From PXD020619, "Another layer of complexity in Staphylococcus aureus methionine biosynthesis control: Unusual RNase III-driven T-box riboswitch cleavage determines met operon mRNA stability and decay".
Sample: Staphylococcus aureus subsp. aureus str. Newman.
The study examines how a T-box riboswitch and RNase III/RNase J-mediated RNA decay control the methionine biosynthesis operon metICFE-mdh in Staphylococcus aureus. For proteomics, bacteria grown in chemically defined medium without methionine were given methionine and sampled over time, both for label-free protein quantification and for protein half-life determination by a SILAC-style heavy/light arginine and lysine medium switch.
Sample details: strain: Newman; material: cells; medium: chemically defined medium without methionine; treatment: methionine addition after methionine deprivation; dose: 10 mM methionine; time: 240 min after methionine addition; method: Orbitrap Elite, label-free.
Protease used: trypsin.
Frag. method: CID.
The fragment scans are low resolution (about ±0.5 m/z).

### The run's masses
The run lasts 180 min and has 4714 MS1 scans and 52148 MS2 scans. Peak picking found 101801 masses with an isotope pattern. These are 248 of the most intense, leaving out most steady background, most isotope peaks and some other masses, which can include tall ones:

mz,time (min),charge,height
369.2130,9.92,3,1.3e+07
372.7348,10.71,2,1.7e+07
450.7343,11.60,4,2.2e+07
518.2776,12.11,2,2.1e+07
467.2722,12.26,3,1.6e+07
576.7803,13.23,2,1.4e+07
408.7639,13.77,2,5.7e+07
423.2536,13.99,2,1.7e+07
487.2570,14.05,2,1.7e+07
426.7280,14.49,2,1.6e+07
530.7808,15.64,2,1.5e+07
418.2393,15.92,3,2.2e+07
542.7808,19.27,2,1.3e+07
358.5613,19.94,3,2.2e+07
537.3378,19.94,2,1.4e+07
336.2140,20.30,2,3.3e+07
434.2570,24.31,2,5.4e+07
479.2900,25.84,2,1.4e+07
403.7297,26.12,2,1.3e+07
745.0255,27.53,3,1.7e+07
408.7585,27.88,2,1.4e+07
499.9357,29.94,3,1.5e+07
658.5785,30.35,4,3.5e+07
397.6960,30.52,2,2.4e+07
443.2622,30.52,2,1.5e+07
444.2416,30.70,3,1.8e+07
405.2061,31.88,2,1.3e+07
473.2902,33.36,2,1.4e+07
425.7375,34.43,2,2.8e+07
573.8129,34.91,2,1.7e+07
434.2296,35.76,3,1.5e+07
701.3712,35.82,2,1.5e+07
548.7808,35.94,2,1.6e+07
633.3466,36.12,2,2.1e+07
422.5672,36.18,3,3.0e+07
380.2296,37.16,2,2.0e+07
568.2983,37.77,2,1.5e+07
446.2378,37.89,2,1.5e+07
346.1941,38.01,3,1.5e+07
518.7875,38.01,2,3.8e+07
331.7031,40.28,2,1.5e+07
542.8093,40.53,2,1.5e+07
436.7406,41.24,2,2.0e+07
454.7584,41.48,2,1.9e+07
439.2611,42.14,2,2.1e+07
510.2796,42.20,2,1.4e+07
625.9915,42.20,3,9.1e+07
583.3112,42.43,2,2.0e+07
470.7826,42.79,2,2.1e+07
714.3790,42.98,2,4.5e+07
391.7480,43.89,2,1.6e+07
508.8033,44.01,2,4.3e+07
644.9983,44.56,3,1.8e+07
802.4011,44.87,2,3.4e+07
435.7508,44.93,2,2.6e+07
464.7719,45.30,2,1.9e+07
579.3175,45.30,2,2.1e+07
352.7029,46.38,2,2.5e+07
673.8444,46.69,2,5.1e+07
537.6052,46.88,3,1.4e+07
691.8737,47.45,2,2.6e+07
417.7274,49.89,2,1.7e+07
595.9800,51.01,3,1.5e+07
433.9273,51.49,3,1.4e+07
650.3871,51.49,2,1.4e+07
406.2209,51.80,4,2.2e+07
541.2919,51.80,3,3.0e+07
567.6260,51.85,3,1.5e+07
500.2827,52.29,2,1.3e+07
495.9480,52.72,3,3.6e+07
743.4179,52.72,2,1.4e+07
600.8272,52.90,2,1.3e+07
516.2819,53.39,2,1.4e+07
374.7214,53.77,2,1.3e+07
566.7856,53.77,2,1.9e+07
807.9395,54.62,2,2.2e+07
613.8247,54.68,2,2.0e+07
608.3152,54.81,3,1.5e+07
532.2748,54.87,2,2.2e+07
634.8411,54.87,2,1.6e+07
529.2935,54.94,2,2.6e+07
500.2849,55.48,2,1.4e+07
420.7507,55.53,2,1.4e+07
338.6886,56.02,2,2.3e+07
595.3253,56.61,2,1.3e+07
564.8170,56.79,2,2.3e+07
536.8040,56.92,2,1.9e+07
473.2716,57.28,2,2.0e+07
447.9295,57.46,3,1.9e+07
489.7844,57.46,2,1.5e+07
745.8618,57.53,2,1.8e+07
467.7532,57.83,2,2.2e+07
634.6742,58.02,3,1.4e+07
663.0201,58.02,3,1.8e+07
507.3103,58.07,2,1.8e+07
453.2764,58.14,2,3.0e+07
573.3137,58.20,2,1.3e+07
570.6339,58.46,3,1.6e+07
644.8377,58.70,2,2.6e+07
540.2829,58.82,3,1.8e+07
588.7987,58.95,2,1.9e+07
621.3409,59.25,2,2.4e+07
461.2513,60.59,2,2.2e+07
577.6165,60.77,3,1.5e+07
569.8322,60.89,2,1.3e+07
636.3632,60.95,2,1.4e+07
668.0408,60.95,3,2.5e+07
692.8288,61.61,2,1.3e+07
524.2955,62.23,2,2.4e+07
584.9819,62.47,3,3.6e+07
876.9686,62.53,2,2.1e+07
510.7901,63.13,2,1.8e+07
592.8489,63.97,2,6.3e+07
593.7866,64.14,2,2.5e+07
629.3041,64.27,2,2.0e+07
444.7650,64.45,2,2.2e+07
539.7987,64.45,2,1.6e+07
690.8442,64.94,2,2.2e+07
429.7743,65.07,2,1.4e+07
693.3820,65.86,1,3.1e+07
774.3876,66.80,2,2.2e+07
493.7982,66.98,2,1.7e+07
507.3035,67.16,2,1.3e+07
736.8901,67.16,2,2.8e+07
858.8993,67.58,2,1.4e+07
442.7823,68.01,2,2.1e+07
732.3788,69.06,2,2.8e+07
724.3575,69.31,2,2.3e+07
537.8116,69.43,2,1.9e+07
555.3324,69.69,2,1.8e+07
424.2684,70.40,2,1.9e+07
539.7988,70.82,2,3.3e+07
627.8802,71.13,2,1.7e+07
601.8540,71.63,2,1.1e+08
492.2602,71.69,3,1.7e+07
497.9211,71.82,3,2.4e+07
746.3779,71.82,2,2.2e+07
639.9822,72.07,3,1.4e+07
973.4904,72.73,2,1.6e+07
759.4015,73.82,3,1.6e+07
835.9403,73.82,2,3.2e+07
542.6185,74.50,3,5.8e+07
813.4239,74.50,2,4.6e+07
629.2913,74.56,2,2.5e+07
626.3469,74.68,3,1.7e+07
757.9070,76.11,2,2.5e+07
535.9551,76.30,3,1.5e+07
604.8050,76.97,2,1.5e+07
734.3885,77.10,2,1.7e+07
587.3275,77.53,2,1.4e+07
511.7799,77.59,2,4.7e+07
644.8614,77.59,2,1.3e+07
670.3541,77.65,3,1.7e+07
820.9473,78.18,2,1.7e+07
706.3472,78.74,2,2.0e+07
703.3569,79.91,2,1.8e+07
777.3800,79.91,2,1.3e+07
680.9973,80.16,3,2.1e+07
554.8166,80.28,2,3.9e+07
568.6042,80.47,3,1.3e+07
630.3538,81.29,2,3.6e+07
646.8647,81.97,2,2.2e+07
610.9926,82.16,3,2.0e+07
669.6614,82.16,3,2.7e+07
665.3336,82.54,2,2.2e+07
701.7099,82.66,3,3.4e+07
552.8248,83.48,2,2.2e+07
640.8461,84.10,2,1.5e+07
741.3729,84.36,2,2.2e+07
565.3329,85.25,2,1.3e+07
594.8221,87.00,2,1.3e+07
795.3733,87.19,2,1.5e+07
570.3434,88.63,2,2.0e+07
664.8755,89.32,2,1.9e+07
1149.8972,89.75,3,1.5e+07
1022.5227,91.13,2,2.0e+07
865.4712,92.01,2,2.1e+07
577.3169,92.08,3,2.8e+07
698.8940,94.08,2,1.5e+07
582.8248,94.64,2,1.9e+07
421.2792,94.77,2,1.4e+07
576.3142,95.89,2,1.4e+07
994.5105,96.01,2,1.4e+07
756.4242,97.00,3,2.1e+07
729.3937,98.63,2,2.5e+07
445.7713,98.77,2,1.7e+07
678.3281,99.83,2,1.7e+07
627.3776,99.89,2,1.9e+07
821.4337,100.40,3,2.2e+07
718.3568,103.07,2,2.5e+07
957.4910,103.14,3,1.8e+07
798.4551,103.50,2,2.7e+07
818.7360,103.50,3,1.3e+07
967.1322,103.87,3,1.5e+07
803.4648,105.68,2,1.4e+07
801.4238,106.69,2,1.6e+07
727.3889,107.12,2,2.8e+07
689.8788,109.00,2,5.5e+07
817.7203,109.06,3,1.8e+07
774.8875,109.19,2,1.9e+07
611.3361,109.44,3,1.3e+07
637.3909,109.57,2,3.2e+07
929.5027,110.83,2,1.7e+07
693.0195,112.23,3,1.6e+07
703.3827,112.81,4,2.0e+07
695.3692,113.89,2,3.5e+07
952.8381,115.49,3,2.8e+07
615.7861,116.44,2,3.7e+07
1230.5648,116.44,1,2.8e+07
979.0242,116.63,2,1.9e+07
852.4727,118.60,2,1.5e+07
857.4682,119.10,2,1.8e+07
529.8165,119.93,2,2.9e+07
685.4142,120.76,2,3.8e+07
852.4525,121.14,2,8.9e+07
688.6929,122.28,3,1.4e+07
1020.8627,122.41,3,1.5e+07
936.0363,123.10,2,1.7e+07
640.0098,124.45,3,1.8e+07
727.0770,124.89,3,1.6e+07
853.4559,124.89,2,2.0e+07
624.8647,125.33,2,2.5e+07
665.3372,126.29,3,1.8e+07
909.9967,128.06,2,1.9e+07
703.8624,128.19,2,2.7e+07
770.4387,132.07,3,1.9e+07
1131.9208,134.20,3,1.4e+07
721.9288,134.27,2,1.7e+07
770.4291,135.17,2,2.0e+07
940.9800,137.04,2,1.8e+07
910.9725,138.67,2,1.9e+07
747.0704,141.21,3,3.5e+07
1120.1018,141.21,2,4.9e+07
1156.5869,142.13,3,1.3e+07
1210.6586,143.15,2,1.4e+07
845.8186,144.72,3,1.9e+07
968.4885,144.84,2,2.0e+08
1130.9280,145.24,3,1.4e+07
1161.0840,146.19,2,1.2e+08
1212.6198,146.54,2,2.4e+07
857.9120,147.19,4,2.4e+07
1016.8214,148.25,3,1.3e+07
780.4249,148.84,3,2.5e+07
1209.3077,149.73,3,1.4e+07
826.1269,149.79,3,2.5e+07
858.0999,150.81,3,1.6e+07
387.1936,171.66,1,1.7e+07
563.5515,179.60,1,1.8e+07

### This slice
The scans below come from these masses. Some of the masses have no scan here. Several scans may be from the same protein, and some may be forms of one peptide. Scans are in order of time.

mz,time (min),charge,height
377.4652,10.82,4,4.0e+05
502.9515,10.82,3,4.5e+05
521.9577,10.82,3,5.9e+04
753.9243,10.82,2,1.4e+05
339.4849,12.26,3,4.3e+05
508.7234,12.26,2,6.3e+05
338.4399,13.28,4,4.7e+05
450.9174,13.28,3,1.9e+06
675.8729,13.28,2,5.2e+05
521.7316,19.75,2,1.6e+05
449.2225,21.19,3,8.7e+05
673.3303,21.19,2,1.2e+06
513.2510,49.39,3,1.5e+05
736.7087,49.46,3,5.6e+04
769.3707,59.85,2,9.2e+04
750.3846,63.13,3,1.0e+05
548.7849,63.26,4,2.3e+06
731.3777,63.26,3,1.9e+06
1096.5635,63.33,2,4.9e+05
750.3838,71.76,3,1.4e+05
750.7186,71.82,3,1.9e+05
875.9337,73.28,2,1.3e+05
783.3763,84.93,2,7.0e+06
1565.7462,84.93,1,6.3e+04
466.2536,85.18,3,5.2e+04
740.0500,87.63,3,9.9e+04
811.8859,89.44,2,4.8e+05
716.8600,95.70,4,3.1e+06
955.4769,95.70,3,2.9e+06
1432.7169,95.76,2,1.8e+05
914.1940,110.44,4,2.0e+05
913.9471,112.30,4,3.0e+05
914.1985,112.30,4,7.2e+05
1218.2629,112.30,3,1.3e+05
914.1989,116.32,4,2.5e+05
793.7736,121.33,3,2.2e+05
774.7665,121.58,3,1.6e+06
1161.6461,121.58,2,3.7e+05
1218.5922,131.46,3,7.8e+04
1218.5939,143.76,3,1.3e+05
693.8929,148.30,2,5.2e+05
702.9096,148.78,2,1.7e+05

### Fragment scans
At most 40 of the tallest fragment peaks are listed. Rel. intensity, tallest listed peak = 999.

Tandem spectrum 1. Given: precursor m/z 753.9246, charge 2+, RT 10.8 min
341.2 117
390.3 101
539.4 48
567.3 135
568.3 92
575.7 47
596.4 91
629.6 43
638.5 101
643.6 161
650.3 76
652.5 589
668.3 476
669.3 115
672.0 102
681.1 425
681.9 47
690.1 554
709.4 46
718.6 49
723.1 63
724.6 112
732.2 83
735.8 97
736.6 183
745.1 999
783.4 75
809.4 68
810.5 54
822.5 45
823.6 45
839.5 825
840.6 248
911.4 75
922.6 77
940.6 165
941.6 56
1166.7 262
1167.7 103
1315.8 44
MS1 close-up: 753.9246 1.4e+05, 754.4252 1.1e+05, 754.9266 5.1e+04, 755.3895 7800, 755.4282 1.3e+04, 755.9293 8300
Sequences that fit:
* RVQVIKDTPEHGK | 0.99
Source protein: Probable malate:quinone oxidoreductase 2 (mqo2, P65424)
Peak annotations: 341.2 is y3 | 567.3 is y5 | 596.4 is b5 | 650.3 is y6-H2O | 652.5 is b11++ | 668.3 is y6 | 669.3 is y6 13C | 672.0 is b12-H2O++ | 681.1 is b12++ | 724.6 is b6 | 745.1 is prec-H2O++ | 783.4 is y7 | 822.5 is b7-NH3 | 839.5 is b7 | 840.6 is b7 13C | 911.4 is y8 | 922.6 is b8-H2O | 940.6 is b8 | 941.6 is b8 13C | 1166.7 is b10 | 1167.7 is b10 13C

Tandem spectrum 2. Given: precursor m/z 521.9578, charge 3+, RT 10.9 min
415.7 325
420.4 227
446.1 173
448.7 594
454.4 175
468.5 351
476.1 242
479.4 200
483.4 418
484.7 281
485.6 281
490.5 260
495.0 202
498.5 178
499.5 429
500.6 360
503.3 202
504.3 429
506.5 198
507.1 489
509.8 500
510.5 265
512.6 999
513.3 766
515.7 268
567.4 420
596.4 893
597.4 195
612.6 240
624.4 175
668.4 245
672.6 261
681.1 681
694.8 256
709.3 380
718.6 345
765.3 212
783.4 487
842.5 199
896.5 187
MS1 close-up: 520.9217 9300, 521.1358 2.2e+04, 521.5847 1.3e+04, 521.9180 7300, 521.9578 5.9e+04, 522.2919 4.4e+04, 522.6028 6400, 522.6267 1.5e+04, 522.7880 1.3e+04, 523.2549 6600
Compared with scan 1, this peptide measures about 57.02 Da heavier. Recurring here: scan 1's b5, y5, y6 and y7. Shifted by that mass, divided by the ion's charge: scan 1's b7 to 896.5, b11++ to 681.1, b12++ to 709.3.
Sequences that fit:
* RVQVIK[+57.0215]DTPEHGK | 0.70
Source protein: Probable malate:quinone oxidoreductase 2 (mqo2, P65424), if the peptide is right
Peak annotations: 448.7 is b7++ | 483.4 is b4 | 484.7 is y8++ | 490.5 is b8-H2O++ | 499.5 is b8++ | 567.4 is y5 | 596.4 is b5 | 597.4 is b5 13C | 612.6 is b10++ | 668.4 is y6 | 681.1 is b11++ | 709.3 is b12++ | 783.4 is y7 | 896.5 is b7

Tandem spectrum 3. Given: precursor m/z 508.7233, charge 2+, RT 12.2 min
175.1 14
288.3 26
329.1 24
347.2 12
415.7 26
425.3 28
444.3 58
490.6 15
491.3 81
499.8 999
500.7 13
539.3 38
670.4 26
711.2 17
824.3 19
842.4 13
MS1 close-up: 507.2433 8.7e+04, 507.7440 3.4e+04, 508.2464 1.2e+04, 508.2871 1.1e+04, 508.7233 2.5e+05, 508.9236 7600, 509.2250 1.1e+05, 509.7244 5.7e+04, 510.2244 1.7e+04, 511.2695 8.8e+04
Sequences that fit:
* EGC[+57.0215]MNHLR | 0.99
Source protein: Probable malate:quinone oxidoreductase 2 (mqo2, P65424)
Peak annotations: 175.1 is y1 | 288.3 is y2 | 329.1 is b3-H2O | 347.2 is b3 | 415.7 is y6++ | 425.3 is y3 | 444.3 is y7++ | 499.8 is prec-H2O++ | 539.3 is y4 | 670.4 is y5 | 711.2 is b6-H2O | 824.3 is b7-H2O | 842.4 is b7

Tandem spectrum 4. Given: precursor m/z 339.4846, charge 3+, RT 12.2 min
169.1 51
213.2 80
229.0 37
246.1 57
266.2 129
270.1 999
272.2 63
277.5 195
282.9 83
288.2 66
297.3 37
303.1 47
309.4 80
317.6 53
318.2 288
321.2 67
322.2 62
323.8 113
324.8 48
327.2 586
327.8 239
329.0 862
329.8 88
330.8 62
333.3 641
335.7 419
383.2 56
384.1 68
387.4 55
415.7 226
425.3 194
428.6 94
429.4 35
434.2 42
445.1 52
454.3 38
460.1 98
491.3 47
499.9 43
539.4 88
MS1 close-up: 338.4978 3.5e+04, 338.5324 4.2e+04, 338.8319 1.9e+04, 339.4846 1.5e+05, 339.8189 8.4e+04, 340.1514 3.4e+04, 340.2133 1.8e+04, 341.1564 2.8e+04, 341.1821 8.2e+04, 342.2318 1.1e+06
Same neutral mass as scan 3, in a different charge state and at about the same time. Shared peaks include scan 3's y2, y3, y4 and y6++.
Sequences that fit:
* EGC[+57.0215]MNHLR | 0.99
Source protein: Probable malate:quinone oxidoreductase 2 (mqo2, P65424)
Peak annotations: 169.1 is b2-H2O | 270.1 is y4++ or y2-H2O | 288.2 is y2 | 329.0 is b3-H2O | 335.7 is y5++ | 415.7 is y6++ | 425.3 is y3 | 460.1 is b4-H2O | 539.4 is y4

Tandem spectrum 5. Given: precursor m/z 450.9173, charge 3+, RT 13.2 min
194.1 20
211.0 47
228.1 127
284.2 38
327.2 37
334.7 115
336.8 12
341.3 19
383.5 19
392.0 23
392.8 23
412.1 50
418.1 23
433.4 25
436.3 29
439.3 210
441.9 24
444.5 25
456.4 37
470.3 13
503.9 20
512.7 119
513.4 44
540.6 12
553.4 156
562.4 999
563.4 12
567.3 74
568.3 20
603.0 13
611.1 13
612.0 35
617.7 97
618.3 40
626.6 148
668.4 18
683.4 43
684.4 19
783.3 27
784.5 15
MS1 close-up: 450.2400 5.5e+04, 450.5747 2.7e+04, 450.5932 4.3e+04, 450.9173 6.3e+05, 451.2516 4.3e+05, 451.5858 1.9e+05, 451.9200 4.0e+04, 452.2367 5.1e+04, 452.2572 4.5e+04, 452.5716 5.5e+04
Relative to scan 1, this peptide measures about 156.10 Da lighter. Shared peaks include that scan's y5 and y7. Shifted by that mass: scan 1's b7 to 683.4 (b6 here).
Sequences that fit:
* VQVIKDTPEHGK | 0.99
Source protein: Probable malate:quinone oxidoreductase 2 (mqo2, P65424)
Peak annotations: 211.0 is b2-NH3 | 228.1 is b2 | 284.2 is y5++ | 327.2 is b3 | 334.7 is y6++ | 456.4 is y8++ | 512.7 is y9++ | 553.4 is y10-H2O++ | 562.4 is y10++ | 567.3 is y5 | 617.7 is y11-H2O++ or y11-NH3++ | 626.6 is y11++ | 683.4 is b6 | 684.4 is b6 13C | 783.3 is y7

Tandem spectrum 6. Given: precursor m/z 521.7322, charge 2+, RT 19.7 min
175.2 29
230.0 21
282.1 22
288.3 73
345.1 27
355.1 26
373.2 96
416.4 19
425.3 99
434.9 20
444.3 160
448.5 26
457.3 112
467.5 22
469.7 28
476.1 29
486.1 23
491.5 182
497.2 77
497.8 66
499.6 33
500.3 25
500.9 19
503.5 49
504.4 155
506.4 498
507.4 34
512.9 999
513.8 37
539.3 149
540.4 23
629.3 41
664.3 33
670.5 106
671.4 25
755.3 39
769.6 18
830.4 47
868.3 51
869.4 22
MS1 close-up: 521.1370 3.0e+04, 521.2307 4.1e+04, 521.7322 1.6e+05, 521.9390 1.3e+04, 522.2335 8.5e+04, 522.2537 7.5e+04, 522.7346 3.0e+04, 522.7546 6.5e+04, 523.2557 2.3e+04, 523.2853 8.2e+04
Compared with scan 3, the neutral mass is about 26.02 Da heavier. Shared peaks include scan 3's y1, y2, y3, y4, y5 and y7++. Shifted by that mass: that scan's b3 to 373.2, b7 to 868.3.
Sequences that fit:
* [+26.0157]-EGC[+57.0215]MNHLR | 0.85
Source protein: Probable malate:quinone oxidoreductase 2 (mqo2, P65424)
Peak annotations: 175.2 is y1 | 288.3 is y2 | 345.1 is a3 | 373.2 is b3 | 425.3 is y3 | 444.3 is y7++ | 486.1 is b4-H2O | 504.4 is b4 | 512.9 is prec-H2O++ | 539.3 is y4 | 540.4 is y4 13C | 670.5 is y5 | 671.4 is y5 13C | 755.3 is b6 | 830.4 is y6 | 868.3 is b7

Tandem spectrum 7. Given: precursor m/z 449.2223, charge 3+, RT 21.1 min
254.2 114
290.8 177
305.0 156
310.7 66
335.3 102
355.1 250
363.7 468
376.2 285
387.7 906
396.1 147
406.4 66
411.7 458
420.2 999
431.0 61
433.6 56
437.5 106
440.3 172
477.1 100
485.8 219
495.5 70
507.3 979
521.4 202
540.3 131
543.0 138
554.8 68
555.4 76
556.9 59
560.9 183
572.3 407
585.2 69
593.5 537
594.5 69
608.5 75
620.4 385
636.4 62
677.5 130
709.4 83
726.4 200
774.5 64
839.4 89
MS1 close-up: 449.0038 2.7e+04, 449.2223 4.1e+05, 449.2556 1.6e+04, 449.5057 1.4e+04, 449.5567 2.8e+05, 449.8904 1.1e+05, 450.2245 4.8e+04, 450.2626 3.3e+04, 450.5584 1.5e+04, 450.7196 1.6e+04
Sequences that fit:
* GREDNPGIMAASK | 0.99
Source protein: Probable malate:quinone oxidoreductase 2 (mqo2, P65424)
Peak annotations: 254.2 is y5++ | 310.7 is y6++ | 335.3 is b6++ | 363.7 is b7++ | 376.2 is y4 | 387.7 is y8++ | 420.2 is b8++ | 440.3 is b4-H2O | 485.8 is b9++ | 507.3 is y5 | 521.4 is b10++ | 556.9 is b11++ | 572.3 is b5 | 620.4 is y6 | 677.5 is y7 | 726.4 is b7 | 774.5 is y8 | 839.4 is b8

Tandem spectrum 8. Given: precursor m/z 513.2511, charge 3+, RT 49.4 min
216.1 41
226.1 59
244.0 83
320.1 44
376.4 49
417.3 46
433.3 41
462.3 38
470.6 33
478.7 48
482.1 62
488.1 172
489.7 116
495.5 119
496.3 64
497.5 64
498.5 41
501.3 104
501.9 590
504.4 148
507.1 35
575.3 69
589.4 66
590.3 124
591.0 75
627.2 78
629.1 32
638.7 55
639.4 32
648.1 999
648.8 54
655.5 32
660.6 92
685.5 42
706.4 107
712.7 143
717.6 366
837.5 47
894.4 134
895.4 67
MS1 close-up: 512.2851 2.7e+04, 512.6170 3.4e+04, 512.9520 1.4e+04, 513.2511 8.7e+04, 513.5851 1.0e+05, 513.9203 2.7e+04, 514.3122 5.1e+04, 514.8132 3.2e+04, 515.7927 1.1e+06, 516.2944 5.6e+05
Sequences that fit:
* NEDWQLYTAGK[+57.0215]R | 0.70
Source protein: Probable malate:quinone oxidoreductase 2 (mqo2, P65424), if the peptide is right
Peak annotations: 216.1 is a2 | 226.1 is b2-H2O | 244.0 is b2 | 417.3 is y3 | 433.3 is y7++ | 488.1 is y4 | 497.5 is y8++ | 589.4 is y5 | 648.1 is y10++ | 712.7 is y11++

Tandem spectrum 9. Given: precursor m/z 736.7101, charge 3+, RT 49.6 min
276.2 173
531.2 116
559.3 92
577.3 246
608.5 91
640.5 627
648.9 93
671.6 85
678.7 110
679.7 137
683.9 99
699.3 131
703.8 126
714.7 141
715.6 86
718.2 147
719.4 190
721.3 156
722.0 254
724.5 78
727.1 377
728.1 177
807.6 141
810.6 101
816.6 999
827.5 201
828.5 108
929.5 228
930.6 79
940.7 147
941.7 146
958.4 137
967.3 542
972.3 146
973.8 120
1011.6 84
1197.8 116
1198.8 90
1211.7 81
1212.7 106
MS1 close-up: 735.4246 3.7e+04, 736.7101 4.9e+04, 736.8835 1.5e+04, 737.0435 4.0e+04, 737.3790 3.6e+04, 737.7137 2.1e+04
Sequences that fit:
* VYGKEPPGTPPM[+15.9949]TVPHLDTR | 0.90
Source protein: Probable malate:quinone oxidoreductase 2 (mqo2, P65424)
Peak annotations: 276.2 is y2 | 559.3 is b5-H2O | 577.3 is b5 | 640.5 is y11++ | 703.8 is y19+++ | 719.4 is y13++ | 727.1 is b14-H2O++ | 807.6 is y15-H2O++ | 810.6 is b8-H2O | 816.6 is y15++ | 929.5 is b9 | 930.6 is b9 13C | 967.3 is b18++ | 973.8 is y18++

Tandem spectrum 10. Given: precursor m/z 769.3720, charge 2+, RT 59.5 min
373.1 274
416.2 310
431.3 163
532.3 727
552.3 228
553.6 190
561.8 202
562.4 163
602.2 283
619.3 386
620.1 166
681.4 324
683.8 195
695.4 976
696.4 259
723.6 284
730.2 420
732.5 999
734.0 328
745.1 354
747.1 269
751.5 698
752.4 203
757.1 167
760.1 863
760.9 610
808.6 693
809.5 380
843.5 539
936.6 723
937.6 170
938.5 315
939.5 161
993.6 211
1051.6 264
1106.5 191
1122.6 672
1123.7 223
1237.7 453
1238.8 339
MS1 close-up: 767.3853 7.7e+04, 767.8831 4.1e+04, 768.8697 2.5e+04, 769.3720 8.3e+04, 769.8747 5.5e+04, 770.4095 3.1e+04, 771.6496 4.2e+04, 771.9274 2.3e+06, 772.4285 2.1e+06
Sequences that fit:
* [+57.0215]-NEDWQLYTAGKR | 0.85
Source protein: Probable malate:quinone oxidoreductase 2 (mqo2, P65424)
Peak annotations: 416.2 is b3 | 431.3 is y4 | 532.3 is y5 | 561.8 is y9++ | 602.2 is b4 | 619.3 is y10++ | 683.8 is y11++ | 695.4 is y6 | 696.4 is y6 13C | 730.2 is b5 | 760.1 is prec-H2O++ | 808.6 is y7 | 809.5 is y7 13C | 843.5 is b6 | 936.6 is y8 | 937.6 is y8 13C | 1122.6 is y9 | 1123.7 is y9 13C | 1237.7 is y10 | 1238.8 is y10 13C

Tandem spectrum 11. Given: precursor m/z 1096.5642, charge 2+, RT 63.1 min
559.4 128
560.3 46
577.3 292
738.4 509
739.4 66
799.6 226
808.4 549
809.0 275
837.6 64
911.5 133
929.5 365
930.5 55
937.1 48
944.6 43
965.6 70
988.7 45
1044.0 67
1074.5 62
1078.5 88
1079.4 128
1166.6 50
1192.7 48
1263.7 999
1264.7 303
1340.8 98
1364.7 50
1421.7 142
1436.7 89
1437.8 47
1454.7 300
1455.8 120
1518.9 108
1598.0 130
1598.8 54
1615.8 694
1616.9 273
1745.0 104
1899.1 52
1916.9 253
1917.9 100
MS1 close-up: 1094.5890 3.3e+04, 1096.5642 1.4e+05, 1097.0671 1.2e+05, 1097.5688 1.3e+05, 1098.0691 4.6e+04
Relative to scan 9, the neutral mass is about 15.99 Da lighter. Shared peaks include scan 9's b5 and b9. Shifted by that mass, divided by the ion's charge: scan 9's y15++ to 808.4, y18++ to 965.6.
Sequences that fit:
* VYGKEPPGTPPMTVPHLDTR | 0.99
Source protein: Probable malate:quinone oxidoreductase 2 (mqo2, P65424)
Peak annotations: 559.4 is b5-H2O | 577.3 is b5 | 738.4 is y6 | 739.4 is y6 13C | 799.6 is y15-H2O++ | 808.4 is y15++ | 837.6 is y7 | 911.5 is b9-H2O | 929.5 is b9 | 930.5 is b9 13C | 937.1 is y17++ | 965.6 is y18++ | 1166.6 is y10 | 1263.7 is y11 | 1264.7 is y11 13C | 1364.7 is y12 | 1421.7 is y13 | 1436.7 is b14-H2O | 1454.7 is b14 | 1455.8 is b14 13C | 1518.9 is y14 | 1615.8 is y15 | 1616.9 is y15 13C | 1745.0 is y16 | 1899.1 is b18-H2O | 1916.9 is b18 | 1917.9 is b18 13C

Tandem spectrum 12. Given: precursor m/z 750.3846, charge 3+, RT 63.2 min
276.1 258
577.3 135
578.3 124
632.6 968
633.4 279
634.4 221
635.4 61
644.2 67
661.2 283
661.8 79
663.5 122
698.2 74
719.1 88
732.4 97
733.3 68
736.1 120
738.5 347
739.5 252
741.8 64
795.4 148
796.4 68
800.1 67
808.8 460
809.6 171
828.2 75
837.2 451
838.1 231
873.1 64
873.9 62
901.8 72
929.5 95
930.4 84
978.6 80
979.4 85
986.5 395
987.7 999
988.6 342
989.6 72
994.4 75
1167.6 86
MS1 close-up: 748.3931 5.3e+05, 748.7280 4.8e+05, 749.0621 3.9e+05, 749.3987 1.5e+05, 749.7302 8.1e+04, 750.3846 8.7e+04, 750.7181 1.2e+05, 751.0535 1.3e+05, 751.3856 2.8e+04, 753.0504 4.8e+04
Sequences that fit:
* VYGKEPPGTPPMTVPH[+57.0215]LDTR | 0.15
* VYGK[+57.0215]EPPGTPPMTVPHLDTR | 0.10
* [+57.0215]-VYGKEPPGTPPMTVPHLDTR | 0.05
Localization is not certain.
Source protein: Probable malate:quinone oxidoreductase 2 (mqo2, P65424), if the peptide is right
Peak annotations (top candidate): 276.1 is y2 | 577.3 is b5 | 644.2 is y17+++ | 661.2 is y11++ | 698.2 is y5 | 719.1 is b14-H2O++ | 795.4 is y6 | 796.4 is y6 13C | 837.2 is y15++ | 901.8 is y16++ | 929.5 is b9 | 987.7 is b18++ | 994.4 is y18++

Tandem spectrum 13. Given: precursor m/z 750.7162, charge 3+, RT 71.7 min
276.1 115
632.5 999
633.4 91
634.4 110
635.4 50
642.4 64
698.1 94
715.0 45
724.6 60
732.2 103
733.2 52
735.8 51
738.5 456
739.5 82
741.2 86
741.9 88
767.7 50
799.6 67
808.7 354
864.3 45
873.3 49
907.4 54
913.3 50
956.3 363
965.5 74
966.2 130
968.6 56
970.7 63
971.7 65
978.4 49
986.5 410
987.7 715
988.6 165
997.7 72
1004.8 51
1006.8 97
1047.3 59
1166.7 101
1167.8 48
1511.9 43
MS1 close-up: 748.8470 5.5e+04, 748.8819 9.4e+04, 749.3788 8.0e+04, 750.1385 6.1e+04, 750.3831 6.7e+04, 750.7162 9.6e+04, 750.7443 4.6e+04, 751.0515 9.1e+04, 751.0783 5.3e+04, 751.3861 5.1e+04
Sequences that fit:
* VYGK[+58.0055]EPPGTPPMTVPHLDTR | 0.40
Source protein: Probable malate:quinone oxidoreductase 2 (mqo2, P65424), if the peptide is right
Peak annotations: 276.1 is y2 | 632.5 is y11++ | 732.2 is b6 | 733.2 is b6 13C | 738.5 is y6 | 739.5 is y6 13C | 799.6 is y15-H2O++ | 808.7 is y15++ | 873.3 is y16++ | 966.2 is y17++ | 987.7 is b9 or b18++ | 1166.7 is y10 | 1167.8 is y10 13C

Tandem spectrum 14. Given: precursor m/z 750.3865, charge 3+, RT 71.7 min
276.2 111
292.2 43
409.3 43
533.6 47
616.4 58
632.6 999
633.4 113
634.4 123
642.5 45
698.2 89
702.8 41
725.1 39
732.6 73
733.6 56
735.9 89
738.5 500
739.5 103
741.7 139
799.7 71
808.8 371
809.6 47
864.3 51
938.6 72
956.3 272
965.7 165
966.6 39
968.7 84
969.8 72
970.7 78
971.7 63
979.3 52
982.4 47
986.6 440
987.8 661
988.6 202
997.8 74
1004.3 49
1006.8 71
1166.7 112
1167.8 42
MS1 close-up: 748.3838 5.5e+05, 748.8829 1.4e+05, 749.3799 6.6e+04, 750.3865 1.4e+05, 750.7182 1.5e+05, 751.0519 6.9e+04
Sequences that fit:
* [+57.0215]-VYGKEPPGTPPMTVPHLDTR | 0.20
* VYGK[+57.0215]EPPGTPPMTVPHLDTR | 0.10
Localization is not certain.
Source protein: Probable malate:quinone oxidoreductase 2 (mqo2, P65424), if the peptide is right
Peak annotations (top candidate): 276.2 is y2 | 292.2 is a2 | 616.4 is b5-H2O | 632.6 is y11++ | 634.4 is b5 | 698.2 is b13-H2O++ | 738.5 is y6 | 739.5 is y6 13C | 808.8 is y15++ | 938.6 is y8 | 965.7 is y18++ | 968.7 is b9-H2O | 986.6 is b9 | 987.8 is b18++ | 1166.7 is y10 | 1167.8 is y10 13C

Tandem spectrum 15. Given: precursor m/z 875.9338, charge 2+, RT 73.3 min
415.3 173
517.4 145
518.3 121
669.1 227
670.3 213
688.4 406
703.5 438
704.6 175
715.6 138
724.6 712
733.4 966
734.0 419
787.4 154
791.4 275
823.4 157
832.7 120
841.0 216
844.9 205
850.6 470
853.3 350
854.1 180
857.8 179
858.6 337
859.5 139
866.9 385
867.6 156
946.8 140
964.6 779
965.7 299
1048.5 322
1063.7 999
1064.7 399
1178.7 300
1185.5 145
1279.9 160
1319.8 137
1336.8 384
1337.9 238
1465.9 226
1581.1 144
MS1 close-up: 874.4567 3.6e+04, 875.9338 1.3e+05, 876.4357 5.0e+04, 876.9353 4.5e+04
Sequences that fit:
* [+57.0215]-IDEGTDVNFGELTRK | 0.85
Source protein: Probable malate:quinone oxidoreductase 2 (mqo2, P65424)
Peak annotations: 415.3 is b3 | 517.4 is y4 | 669.1 is y12++ | 688.4 is b6 | 703.5 is y6 | 704.6 is y6 13C | 724.6 is y13-H2O++ | 733.4 is y13++ | 787.4 is b7 | 850.6 is y7 | 866.9 is prec-H2O++ | 964.6 is y8 | 965.7 is y8 13C | 1048.5 is b9 | 1063.7 is y9 | 1064.7 is y9 13C | 1178.7 is y10 | 1279.9 is y11 | 1336.8 is y12 | 1337.9 is y12 13C | 1465.9 is y13

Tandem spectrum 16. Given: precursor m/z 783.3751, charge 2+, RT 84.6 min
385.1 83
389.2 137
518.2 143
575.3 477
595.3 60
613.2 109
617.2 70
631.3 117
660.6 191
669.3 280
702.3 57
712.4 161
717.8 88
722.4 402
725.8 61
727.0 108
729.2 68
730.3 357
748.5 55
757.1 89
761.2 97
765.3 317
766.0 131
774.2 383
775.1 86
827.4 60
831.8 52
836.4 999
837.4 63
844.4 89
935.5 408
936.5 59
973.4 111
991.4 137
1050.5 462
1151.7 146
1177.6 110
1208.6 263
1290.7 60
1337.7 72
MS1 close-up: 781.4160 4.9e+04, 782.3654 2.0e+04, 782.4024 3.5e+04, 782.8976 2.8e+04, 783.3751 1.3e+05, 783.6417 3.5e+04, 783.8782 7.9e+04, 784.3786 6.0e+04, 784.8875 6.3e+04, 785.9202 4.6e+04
Sequences that fit:
* IDEGTDVNFGELTR | 0.99
Source protein: Probable malate:quinone oxidoreductase 2 (mqo2, P65424)
Peak annotations: 389.2 is y3 | 518.2 is y4 | 575.3 is y5 | 613.2 is b6-H2O | 631.3 is b6 | 660.6 is y12-H2O++ | 669.3 is y12++ | 702.3 is a7 | 712.4 is b7-H2O | 722.4 is y6 | 727.0 is y13++ | 730.3 is b7 | 774.2 is prec-H2O++ | 827.4 is b8-NH3 | 836.4 is y7 | 837.4 is y7 13C | 844.4 is b8 | 935.5 is y8 | 936.5 is y8 13C | 973.4 is b9-H2O | 991.4 is b9 | 1050.5 is y9 | 1151.7 is y10 | 1177.6 is b11 | 1208.6 is y11 | 1290.7 is b12 | 1337.7 is y12

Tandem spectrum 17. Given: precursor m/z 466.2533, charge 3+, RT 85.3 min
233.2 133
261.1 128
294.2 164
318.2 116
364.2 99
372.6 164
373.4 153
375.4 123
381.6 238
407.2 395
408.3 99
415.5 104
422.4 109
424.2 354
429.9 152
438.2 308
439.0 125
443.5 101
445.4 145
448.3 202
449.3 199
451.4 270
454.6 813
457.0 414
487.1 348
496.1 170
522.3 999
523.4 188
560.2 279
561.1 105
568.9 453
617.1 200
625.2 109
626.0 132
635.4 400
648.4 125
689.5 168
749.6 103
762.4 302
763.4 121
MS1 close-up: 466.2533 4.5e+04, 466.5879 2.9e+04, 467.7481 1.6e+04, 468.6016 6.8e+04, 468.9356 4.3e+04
Sequences that fit:
* FLKN[+0.9840]GSNLDLFK | 0.95
Source protein: Probable malate:quinone oxidoreductase 2 (mqo2, P65424)
Peak annotations: 233.2 is a2 | 261.1 is b2 | 294.2 is y2 | 318.2 is y5++ | 375.4 is y6++ | 381.6 is b7++ | 407.2 is y3 | 408.3 is y3 13C | 438.2 is b8++ | 522.3 is y4 | 523.4 is y4 13C | 568.9 is y10++ | 626.0 is b11++ | 635.4 is y5 | 648.4 is b6 | 762.4 is b7 | 763.4 is b7 13C

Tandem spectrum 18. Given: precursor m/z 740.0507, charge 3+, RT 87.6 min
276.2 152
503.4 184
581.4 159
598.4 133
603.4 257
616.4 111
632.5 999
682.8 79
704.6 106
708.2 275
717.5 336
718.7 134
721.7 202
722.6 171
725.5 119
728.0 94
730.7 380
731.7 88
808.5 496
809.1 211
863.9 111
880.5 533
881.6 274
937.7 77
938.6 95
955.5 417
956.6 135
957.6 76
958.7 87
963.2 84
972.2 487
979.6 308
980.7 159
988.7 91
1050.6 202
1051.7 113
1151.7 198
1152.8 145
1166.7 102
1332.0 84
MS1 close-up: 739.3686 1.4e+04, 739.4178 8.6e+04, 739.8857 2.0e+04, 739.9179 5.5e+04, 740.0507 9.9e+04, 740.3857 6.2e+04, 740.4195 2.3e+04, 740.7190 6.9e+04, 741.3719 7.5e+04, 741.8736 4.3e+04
Sequences that fit:
* [+26.0157]-VYGKEPPGTPPMTVPHLDTR | 0.30
Source protein: Probable malate:quinone oxidoreductase 2 (mqo2, P65424), if the peptide is right
Peak annotations: 276.2 is y2 | 603.4 is b5 | 632.5 is y11++ | 808.5 is y15++ | 938.6 is y8 | 955.5 is b9 | 956.6 is b9 13C | 963.2 is b18-H2O++ | 972.2 is b18++ | 1166.7 is y10

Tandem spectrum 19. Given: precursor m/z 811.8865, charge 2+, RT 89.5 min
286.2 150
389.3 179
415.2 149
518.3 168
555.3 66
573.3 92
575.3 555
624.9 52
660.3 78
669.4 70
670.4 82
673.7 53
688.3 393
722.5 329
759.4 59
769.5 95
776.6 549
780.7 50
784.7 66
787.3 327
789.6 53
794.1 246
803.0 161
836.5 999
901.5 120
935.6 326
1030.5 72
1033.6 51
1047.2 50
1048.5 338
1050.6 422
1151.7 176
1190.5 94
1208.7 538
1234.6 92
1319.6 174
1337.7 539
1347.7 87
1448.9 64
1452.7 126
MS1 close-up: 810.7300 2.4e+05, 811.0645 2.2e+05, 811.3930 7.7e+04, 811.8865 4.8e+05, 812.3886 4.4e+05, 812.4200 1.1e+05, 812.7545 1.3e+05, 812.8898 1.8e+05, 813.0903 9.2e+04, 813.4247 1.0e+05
Against scan 16, the neutral mass is about 57.02 Da heavier. The peaks in common include scan 16's y6, y7, y8, y9, y10, y11, y12 and y12++. Moved by the same mass: that scan's b6 to 688.3, b7 to 787.3, b8 to 901.5, b9 to 1048.5, b11 to 1234.6.
Sequences that fit:
* [+57.0215]-IDEGTDVNFGELTR | 0.90
Source protein: Probable malate:quinone oxidoreductase 2 (mqo2, P65424)
Peak annotations: 286.2 is b2 | 389.3 is y3 | 415.2 is b3 | 518.3 is y4 | 555.3 is b5-H2O | 573.3 is b5 | 575.3 is y5 | 660.3 is a6 | 669.4 is y12++ | 670.4 is b6-H2O | 688.3 is b6 | 722.5 is y6 | 759.4 is a7 | 769.5 is b7-H2O | 787.3 is b7 | 803.0 is prec-H2O++ | 836.5 is y7 | 901.5 is b8 | 935.6 is y8 | 1030.5 is b9-H2O | 1033.6 is y9-NH3 | 1048.5 is b9 | 1050.6 is y9 | 1151.7 is y10 | 1208.7 is y11 | 1234.6 is b11 | 1319.6 is y12-H2O or a12 | 1337.7 is y12 | 1347.7 is b12 | 1448.9 is b13 | 1452.7 is y13

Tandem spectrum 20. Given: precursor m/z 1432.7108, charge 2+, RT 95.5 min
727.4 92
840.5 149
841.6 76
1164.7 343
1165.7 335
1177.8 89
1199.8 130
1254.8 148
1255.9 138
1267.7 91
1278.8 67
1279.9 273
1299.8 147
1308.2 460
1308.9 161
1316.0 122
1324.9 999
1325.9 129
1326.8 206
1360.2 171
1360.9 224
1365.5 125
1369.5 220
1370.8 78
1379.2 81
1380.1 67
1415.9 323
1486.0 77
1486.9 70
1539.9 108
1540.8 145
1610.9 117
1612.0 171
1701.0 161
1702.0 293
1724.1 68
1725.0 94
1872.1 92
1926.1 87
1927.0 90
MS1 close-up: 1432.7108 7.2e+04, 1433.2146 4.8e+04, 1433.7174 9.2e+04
Sequences that fit:
* HLGGFPISGQFLAC[+57.0215]TNPQVIEQHDAK | 0.90
Source protein: Probable malate:quinone oxidoreductase 2 (mqo2, P65424)
Peak annotations: 727.4 is y6 | 840.5 is y7 | 841.6 is y7 13C | 1164.7 is y10 | 1254.8 is b12 | 1255.9 is b12 13C | 1278.8 is y11 | 1308.9 is b13-NH3 | 1325.9 is b13 | 1486.0 is b14 | 1486.9 is b14 13C | 1539.9 is y13 | 1610.9 is y14 | 1701.0 is b16 | 1724.1 is y15 | 1926.1 is b18 | 1927.0 is b18 13C

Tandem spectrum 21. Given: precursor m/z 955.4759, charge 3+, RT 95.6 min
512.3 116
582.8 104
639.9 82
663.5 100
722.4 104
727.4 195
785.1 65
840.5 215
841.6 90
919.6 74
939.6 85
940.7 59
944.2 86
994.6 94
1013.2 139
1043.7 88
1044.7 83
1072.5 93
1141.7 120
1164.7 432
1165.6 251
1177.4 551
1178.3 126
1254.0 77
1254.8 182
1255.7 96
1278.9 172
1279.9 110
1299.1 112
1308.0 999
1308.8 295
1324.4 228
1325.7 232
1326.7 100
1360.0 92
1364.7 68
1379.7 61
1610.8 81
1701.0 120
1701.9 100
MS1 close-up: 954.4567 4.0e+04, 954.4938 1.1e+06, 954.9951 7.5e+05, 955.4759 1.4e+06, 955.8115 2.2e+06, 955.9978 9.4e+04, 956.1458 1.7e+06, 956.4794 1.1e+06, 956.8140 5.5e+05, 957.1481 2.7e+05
Same neutral mass as scan 20, in a different charge state and at about the same time. Recurring here: scan 20's b12, b13, b16, y6, y7, y10 and y14.
Sequences that fit:
* HLGGFPISGQFLAC[+57.0215]TNPQVIEQHDAK | 0.99
Source protein: Probable malate:quinone oxidoreductase 2 (mqo2, P65424)
Peak annotations: 512.3 is b5 | 582.8 is y10++ | 639.9 is y11++ | 663.5 is b13++ | 722.4 is b7 | 727.4 is y6 | 840.5 is y7 | 841.6 is y7 13C | 939.6 is y8 | 940.7 is y8 13C | 994.6 is b10 | 1013.2 is b19++ | 1141.7 is b11 | 1164.7 is y10 | 1165.6 is y10 13C | 1177.4 is y21++ | 1254.8 is b12 | 1255.7 is b12 13C | 1308.0 is y24++ | 1324.4 is b24++ | 1325.7 is b13 | 1326.7 is b13 13C | 1360.0 is b25++ | 1364.7 is y25++ | 1379.7 is y12 | 1610.8 is y14 | 1701.0 is b16 | 1701.9 is b16 13C

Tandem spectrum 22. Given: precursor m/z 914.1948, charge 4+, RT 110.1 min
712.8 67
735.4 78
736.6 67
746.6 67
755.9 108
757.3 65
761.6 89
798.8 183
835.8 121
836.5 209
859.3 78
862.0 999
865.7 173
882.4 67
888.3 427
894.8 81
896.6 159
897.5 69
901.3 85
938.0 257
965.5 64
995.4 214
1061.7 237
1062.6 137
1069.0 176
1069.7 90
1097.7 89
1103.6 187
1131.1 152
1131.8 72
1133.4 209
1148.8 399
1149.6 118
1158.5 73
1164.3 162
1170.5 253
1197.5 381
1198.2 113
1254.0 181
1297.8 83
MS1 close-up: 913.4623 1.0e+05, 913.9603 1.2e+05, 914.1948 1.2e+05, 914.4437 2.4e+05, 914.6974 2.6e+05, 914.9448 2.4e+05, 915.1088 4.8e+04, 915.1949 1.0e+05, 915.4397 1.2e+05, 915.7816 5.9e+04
Sequences that fit:
* SIEAHPN[+0.9840]ATVQFNHEVVDFEQLSNGQWEVTVK | 0.45
* SIEAHPNATVQ[+0.9840]FNHEVVDFEQLSNGQWEVTVK | 0.25
* SIEAHPNATVQFN[+0.9840]HEVVDFEQLSNGQWEVTVK | 0.10
Localization is not certain.
Source protein: Probable malate:quinone oxidoreductase 2 (mqo2, P65424), if the peptide is right
Peak annotations (top candidate): 761.6 is y6 | 798.8 is b21+++ | 865.7 is b23+++ | 888.3 is b16++ | 938.0 is b17++ | 995.4 is b18++ | 1069.0 is b19++ | 1133.4 is b20++ | 1197.5 is b21++ | 1254.0 is b22++ | 1297.8 is b23++

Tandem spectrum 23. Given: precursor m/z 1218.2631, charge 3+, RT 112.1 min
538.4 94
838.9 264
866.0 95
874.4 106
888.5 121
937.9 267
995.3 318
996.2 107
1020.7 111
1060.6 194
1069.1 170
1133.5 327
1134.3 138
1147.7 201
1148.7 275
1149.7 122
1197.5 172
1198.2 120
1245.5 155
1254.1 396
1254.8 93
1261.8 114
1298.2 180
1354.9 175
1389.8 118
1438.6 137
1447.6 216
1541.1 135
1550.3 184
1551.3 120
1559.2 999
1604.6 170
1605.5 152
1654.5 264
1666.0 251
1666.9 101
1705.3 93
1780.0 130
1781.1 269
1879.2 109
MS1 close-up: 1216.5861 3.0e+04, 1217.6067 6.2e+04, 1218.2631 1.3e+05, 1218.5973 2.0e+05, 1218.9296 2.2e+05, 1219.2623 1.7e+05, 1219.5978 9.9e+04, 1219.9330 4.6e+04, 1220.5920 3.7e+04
Sequences that fit:
* SIEAHPNATVQFNHEVVDFEQLSNGQWEVTVK | 0.90
Source protein: Probable malate:quinone oxidoreductase 2 (mqo2, P65424)
Peak annotations: 538.4 is b5 | 937.9 is b17++ | 995.3 is b18++ | 1020.7 is b10 | 1060.6 is y9 | 1133.5 is b20++ | 1147.7 is y10 | 1148.7 is b11 | 1149.7 is b11 13C | 1197.5 is b21++ | 1254.1 is b22++ | 1604.6 is b28++ | 1780.0 is y15 | 1879.2 is y16

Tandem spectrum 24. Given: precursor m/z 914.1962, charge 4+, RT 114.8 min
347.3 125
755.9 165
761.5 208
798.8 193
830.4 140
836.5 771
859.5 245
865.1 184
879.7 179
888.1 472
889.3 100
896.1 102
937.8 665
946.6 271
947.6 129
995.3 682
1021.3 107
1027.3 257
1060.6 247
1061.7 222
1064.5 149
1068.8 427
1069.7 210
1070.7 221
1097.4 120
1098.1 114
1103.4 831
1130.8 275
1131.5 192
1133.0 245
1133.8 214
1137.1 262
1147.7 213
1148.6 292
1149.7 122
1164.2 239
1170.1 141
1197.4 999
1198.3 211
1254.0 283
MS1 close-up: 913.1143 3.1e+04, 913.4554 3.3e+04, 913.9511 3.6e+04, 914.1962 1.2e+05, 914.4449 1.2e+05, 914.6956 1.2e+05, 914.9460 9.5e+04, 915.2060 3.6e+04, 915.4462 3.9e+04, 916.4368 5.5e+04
Sequences that fit:
* SIEAHPN[+0.9840]ATVQFNHEVVDFEQLSNGQWEVTVK | 0.50
* SIEAHPNATVQFNHEVVDFEQLSNGQWEVTVK via the M+1 peak | 0.20
* SIEAHPNATVQ[+0.9840]FNHEVVDFEQLSNGQWEVTVK | 0.10
* SIEAHPNATVQFNHEVVDFEQLSN[+0.9840]GQWEVTVK | 0.05
Source protein: Probable malate:quinone oxidoreductase 2 (mqo2, P65424)
Peak annotations (top candidate): 347.3 is y3 | 761.5 is y6 | 879.7 is b16-H2O++ | 937.8 is b17++ | 946.6 is y8 | 947.6 is y8 13C | 995.3 is b18++ | 1027.3 is b27+++ | 1060.6 is y9 | 1068.8 is b19++ | 1103.4 is b29+++ | 1137.1 is b30+++ | 1147.7 is y10 | 1170.1 is b31+++ | 1197.4 is b21++ | 1254.0 is b22++

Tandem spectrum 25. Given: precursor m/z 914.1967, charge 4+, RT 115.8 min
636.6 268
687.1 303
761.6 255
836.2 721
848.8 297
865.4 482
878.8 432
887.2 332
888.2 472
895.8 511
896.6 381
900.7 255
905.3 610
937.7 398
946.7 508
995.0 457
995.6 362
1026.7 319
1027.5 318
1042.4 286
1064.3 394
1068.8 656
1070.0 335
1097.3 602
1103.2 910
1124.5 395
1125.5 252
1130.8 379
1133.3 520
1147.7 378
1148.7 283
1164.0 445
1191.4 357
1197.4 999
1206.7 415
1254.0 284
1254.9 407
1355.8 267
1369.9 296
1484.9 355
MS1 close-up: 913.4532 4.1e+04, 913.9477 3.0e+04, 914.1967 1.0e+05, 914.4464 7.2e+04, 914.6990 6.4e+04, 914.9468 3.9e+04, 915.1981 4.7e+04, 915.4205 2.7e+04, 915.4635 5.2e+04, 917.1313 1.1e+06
Sequences that fit:
* SIEAHPNATVQFNHEVVDFEQLSNGQWEVTVK via the M+1 peak | 0.45
* SIEAHPN[+0.9840]ATVQFNHEVVDFEQLSNGQWEVTVK | 0.15
* SIEAHPNATVQ[+0.9840]FNHEVVDFEQLSNGQWEVTVK | 0.05
* SIEAHPNATVQFN[+0.9840]HEVVDFEQLSNGQWEVTVK | 0.05
Source protein: Probable malate:quinone oxidoreductase 2 (mqo2, P65424), if the peptide is right
Peak annotations (top candidate): 761.6 is y6 | 836.2 is b22+++ or y21+++ | 865.4 is b23+++ | 878.8 is y22+++ or b16-H2O++ | 888.2 is b16++ | 937.7 is b17++ | 946.7 is y8 | 995.0 is b18++ | 1042.4 is y9-H2O | 1068.8 is b19++ | 1133.3 is b20++ | 1147.7 is y10 | 1148.7 is y10 13C | 1197.4 is b21++ | 1254.0 is b22++

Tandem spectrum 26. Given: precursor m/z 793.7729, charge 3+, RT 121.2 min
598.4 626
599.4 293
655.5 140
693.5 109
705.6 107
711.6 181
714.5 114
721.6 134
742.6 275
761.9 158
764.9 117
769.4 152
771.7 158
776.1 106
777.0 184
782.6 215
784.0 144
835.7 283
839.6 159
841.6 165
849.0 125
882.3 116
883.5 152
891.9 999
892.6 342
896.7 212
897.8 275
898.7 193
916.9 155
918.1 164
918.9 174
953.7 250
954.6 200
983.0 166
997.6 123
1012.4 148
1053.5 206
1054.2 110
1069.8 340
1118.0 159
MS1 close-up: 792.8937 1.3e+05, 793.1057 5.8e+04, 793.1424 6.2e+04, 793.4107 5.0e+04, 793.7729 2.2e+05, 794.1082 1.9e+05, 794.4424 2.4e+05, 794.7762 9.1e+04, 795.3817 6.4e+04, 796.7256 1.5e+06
Sequences that fit:
* [+57.0215]-FKQVTDYVFIGAGGGAIPLLQK | 0.30
Source protein: Probable malate:quinone oxidoreductase 2 (mqo2, P65424), if the peptide is right
Peak annotations: 598.4 is y5 | 599.4 is y5 13C | 693.5 is y6-H2O | 711.6 is y6 | 742.6 is b13++ | 782.6 is y7 | 839.6 is y8 | 891.9 is b17++ | 896.7 is y9 | 953.7 is y10

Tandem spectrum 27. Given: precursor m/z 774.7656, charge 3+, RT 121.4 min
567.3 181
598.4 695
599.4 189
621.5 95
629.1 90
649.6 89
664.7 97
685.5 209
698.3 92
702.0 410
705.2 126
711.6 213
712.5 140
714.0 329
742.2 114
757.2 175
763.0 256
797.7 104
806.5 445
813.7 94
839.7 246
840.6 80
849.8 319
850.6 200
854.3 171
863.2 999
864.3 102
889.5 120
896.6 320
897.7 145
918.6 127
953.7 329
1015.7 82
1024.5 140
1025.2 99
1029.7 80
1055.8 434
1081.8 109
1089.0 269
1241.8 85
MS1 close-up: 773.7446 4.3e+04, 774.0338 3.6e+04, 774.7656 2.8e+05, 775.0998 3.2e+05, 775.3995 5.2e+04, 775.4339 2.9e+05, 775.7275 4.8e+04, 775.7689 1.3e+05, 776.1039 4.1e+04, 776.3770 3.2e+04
Sequences that fit:
* FKQVTDYVFIGAGGGAIPLLQK | 0.90
Source protein: Probable malate:quinone oxidoreductase 2 (mqo2, P65424)
Peak annotations: 598.4 is y5 | 599.4 is y5 13C | 621.5 is b10++ | 685.5 is b12++ | 711.6 is y6 | 714.0 is b13++ | 797.7 is b16-H2O++ | 806.5 is b16++ | 839.7 is y8 | 840.6 is y8 13C | 863.2 is b17++ | 896.6 is y9 | 897.7 is y9 13C | 953.7 is y10 | 1081.8 is y12 | 1089.0 is b21++ | 1241.8 is b10

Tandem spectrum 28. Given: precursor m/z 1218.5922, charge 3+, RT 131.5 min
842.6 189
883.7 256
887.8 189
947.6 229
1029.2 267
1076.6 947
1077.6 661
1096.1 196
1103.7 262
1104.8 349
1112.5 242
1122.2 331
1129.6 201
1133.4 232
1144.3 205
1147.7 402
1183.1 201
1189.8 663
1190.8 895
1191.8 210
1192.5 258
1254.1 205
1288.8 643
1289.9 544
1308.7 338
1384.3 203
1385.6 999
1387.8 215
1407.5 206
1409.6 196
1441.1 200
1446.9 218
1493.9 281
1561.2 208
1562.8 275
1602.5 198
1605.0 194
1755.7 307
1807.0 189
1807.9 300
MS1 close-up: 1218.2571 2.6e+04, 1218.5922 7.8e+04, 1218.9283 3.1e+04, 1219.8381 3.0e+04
Sequences that fit:
* SIEAHPNATVQFNHEVVDFEQLSNGQWEVTVK via the M+1 peak | 0.20
* SIEAHPNATVQFN[+0.9840]HEVVDFEQLSNGQWEVTVK | 0.10
* SIEAHPNATVQFNHEVVDFEQ[+0.9840]LSNGQWEVTVK | 0.10
* SIEAHPN[+0.9840]ATVQFNHEVVDFEQLSNGQWEVTVK | 0.10
Source protein: Probable malate:quinone oxidoreductase 2 (mqo2, P65424), if the peptide is right
Peak annotations (top candidate): 887.8 is b16++ | 1122.2 is y19++ | 1129.6 is y10-H2O | 1133.4 is b20++ | 1147.7 is y10 | 1254.1 is b22++ | 1409.6 is b13 | 1446.9 is b26++

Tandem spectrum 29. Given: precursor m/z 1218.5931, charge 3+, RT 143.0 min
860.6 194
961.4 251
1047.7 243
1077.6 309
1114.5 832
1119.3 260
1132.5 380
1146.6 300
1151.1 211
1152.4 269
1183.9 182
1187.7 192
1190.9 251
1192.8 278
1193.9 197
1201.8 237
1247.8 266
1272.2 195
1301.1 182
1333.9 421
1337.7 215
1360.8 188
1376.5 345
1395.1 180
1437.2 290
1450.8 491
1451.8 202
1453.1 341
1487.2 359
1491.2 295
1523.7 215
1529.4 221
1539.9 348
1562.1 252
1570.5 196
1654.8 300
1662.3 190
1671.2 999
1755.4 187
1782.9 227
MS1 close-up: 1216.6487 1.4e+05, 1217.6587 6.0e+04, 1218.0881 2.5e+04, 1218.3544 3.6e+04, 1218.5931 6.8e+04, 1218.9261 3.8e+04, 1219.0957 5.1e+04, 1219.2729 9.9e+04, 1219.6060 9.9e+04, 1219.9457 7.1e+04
Sequences that fit: no peptide assigned

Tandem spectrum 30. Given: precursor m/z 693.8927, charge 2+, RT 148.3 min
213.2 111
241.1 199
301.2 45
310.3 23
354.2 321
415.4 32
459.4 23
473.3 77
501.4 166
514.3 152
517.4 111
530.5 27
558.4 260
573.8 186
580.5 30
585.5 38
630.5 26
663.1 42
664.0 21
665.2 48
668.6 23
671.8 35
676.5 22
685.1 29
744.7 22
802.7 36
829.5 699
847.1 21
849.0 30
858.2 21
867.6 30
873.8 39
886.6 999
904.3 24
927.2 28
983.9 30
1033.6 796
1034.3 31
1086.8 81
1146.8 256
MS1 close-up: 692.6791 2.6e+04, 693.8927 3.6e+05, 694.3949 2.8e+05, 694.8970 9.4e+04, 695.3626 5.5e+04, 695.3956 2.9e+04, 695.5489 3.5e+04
Sequences that fit:
* [+26.0157]-TLLFGPFANVGPK | 0.80
Source protein: Probable malate:quinone oxidoreductase 2 (mqo2, P65424), if the peptide is right
Peak annotations: 213.2 is a2 | 241.1 is b2 | 301.2 is y3 | 354.2 is b3 | 415.4 is y8++ | 473.3 is a4 | 501.4 is b4 | 514.3 is y5 | 517.4 is y10++ | 530.5 is a5 | 558.4 is b5 | 573.8 is y11++ | 585.5 is y6 | 630.5 is y12++ | 685.1 is prec-H2O++ | 802.7 is b7 | 829.5 is y8 | 873.8 is b8 | 886.6 is y9 | 1033.6 is y10 | 1086.8 is b10 | 1146.8 is y11

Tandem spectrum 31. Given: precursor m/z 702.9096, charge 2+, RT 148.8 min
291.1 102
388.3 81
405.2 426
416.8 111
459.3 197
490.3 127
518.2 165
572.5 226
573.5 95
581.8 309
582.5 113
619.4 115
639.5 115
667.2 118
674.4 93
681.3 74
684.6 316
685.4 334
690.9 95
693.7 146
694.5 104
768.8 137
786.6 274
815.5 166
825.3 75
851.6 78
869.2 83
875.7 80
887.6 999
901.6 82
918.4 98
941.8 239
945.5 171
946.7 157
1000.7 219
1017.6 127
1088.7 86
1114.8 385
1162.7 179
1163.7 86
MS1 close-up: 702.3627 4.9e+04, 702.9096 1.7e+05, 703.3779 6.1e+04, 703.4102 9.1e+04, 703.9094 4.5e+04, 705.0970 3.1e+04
Sequences that fit:
* [+26.0157]-TYNITTLLAAAVK | 0.85
Source protein: Probable malate:quinone oxidoreductase 2 (mqo2, P65424)
Peak annotations: 291.1 is b2 | 388.3 is y4 | 405.2 is b3 | 459.3 is y5 | 490.3 is a4 | 518.2 is b4 | 572.5 is y6 | 573.5 is y6 13C | 619.4 is b5 | 639.5 is y12++ | 685.4 is y7 | 786.6 is y8 | 815.5 is b7-H2O | 887.6 is y9 | 1000.7 is y10 | 1017.6 is b9 | 1088.7 is b10 | 1114.8 is y11

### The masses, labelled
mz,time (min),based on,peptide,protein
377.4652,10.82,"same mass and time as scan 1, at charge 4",RVQVIKDTPEHGK,mqo2
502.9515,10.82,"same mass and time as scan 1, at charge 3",RVQVIKDTPEHGK,mqo2
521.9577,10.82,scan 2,RVQVIK[+57.0215]DTPEHGK (uncertain),"mqo2, if the peptide is right"
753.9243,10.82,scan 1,RVQVIKDTPEHGK,mqo2
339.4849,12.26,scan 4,EGC[+57.0215]MNHLR,mqo2
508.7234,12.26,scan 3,EGC[+57.0215]MNHLR,mqo2
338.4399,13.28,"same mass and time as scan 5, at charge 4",VQVIKDTPEHGK,mqo2
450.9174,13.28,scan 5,VQVIKDTPEHGK,mqo2
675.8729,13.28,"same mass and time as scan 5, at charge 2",VQVIKDTPEHGK,mqo2
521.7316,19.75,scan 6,[+26.0157]-EGC[+57.0215]MNHLR,mqo2
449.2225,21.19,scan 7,GREDNPGIMAASK,mqo2
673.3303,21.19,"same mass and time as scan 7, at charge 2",GREDNPGIMAASK,mqo2
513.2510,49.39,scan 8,NEDWQLYTAGK[+57.0215]R (uncertain),"mqo2, if the peptide is right"
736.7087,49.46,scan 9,VYGKEPPGTPPM[+15.9949]TVPHLDTR,mqo2
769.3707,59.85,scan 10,[+57.0215]-NEDWQLYTAGKR,mqo2
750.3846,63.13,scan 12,VYGKEPPGTPPMTVPH[+57.0215]LDTR (only a guess),"mqo2, if the peptide is right"
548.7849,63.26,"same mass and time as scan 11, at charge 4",VYGKEPPGTPPMTVPHLDTR,mqo2
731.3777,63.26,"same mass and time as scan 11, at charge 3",VYGKEPPGTPPMTVPHLDTR,mqo2
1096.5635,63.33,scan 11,VYGKEPPGTPPMTVPHLDTR,mqo2
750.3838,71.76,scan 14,[+57.0215]-VYGKEPPGTPPMTVPHLDTR (only a guess),"mqo2, if the peptide is right"
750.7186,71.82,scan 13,VYGK[+58.0055]EPPGTPPMTVPHLDTR (only a guess),"mqo2, if the peptide is right"
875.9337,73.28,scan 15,[+57.0215]-IDEGTDVNFGELTRK,mqo2
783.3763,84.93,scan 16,IDEGTDVNFGELTR,mqo2
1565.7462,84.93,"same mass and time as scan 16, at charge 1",IDEGTDVNFGELTR,mqo2
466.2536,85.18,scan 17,FLKN[+0.9840]GSNLDLFK,mqo2
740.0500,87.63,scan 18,[+26.0157]-VYGKEPPGTPPMTVPHLDTR (only a guess),"mqo2, if the peptide is right"
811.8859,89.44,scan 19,[+57.0215]-IDEGTDVNFGELTR,mqo2
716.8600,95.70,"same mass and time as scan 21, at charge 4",HLGGFPISGQFLAC[+57.0215]TNPQVIEQHDAK,mqo2
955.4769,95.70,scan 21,HLGGFPISGQFLAC[+57.0215]TNPQVIEQHDAK,mqo2
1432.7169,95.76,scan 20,HLGGFPISGQFLAC[+57.0215]TNPQVIEQHDAK,mqo2
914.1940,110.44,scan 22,SIEAHPN[+0.9840]ATVQFNHEVVDFEQLSNGQWEVTVK (only a guess),"mqo2, if the peptide is right"
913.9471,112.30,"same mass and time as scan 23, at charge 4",SIEAHPNATVQFNHEVVDFEQLSNGQWEVTVK,mqo2
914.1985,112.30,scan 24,SIEAHPN[+0.9840]ATVQFNHEVVDFEQLSNGQWEVTVK (modification uncertain),mqo2
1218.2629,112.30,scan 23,SIEAHPNATVQFNHEVVDFEQLSNGQWEVTVK,mqo2
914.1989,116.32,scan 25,SIEAHPNATVQFNHEVVDFEQLSNGQWEVTVK via the M+1 peak (only a guess),"mqo2, if the peptide is right"
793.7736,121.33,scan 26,[+57.0215]-FKQVTDYVFIGAGGGAIPLLQK (only a guess),"mqo2, if the peptide is right"
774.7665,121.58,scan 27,FKQVTDYVFIGAGGGAIPLLQK,mqo2
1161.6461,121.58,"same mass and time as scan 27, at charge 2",FKQVTDYVFIGAGGGAIPLLQK,mqo2
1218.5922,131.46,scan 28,SIEAHPNATVQFNHEVVDFEQLSNGQWEVTVK via the M+1 peak (only a guess),"mqo2, if the peptide is right"
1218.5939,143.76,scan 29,no label,-
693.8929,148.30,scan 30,[+26.0157]-TLLFGPFANVGPK (uncertain),"mqo2, if the peptide is right"
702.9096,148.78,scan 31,[+26.0157]-TYNITTLLAAAVK,mqo2

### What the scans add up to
- Scans 1, 3, 4, 5, 6, 7, 9, 10, 11, 15, 16, 17, 19, 20, 21, 23, 24, 27 and 31: 13 peptides of Probable malate:quinone oxidoreductase 2 (mqo2, P65424). These scans cover residues 163-190, 194-225, 233-254, 262-307, 327-338, 342-354, 371-378 and 386-409 of its 498 residues. Scans 2, 8, 12, 13, 14, 18, 22, 25, 26, 28 and 30 may belong here too.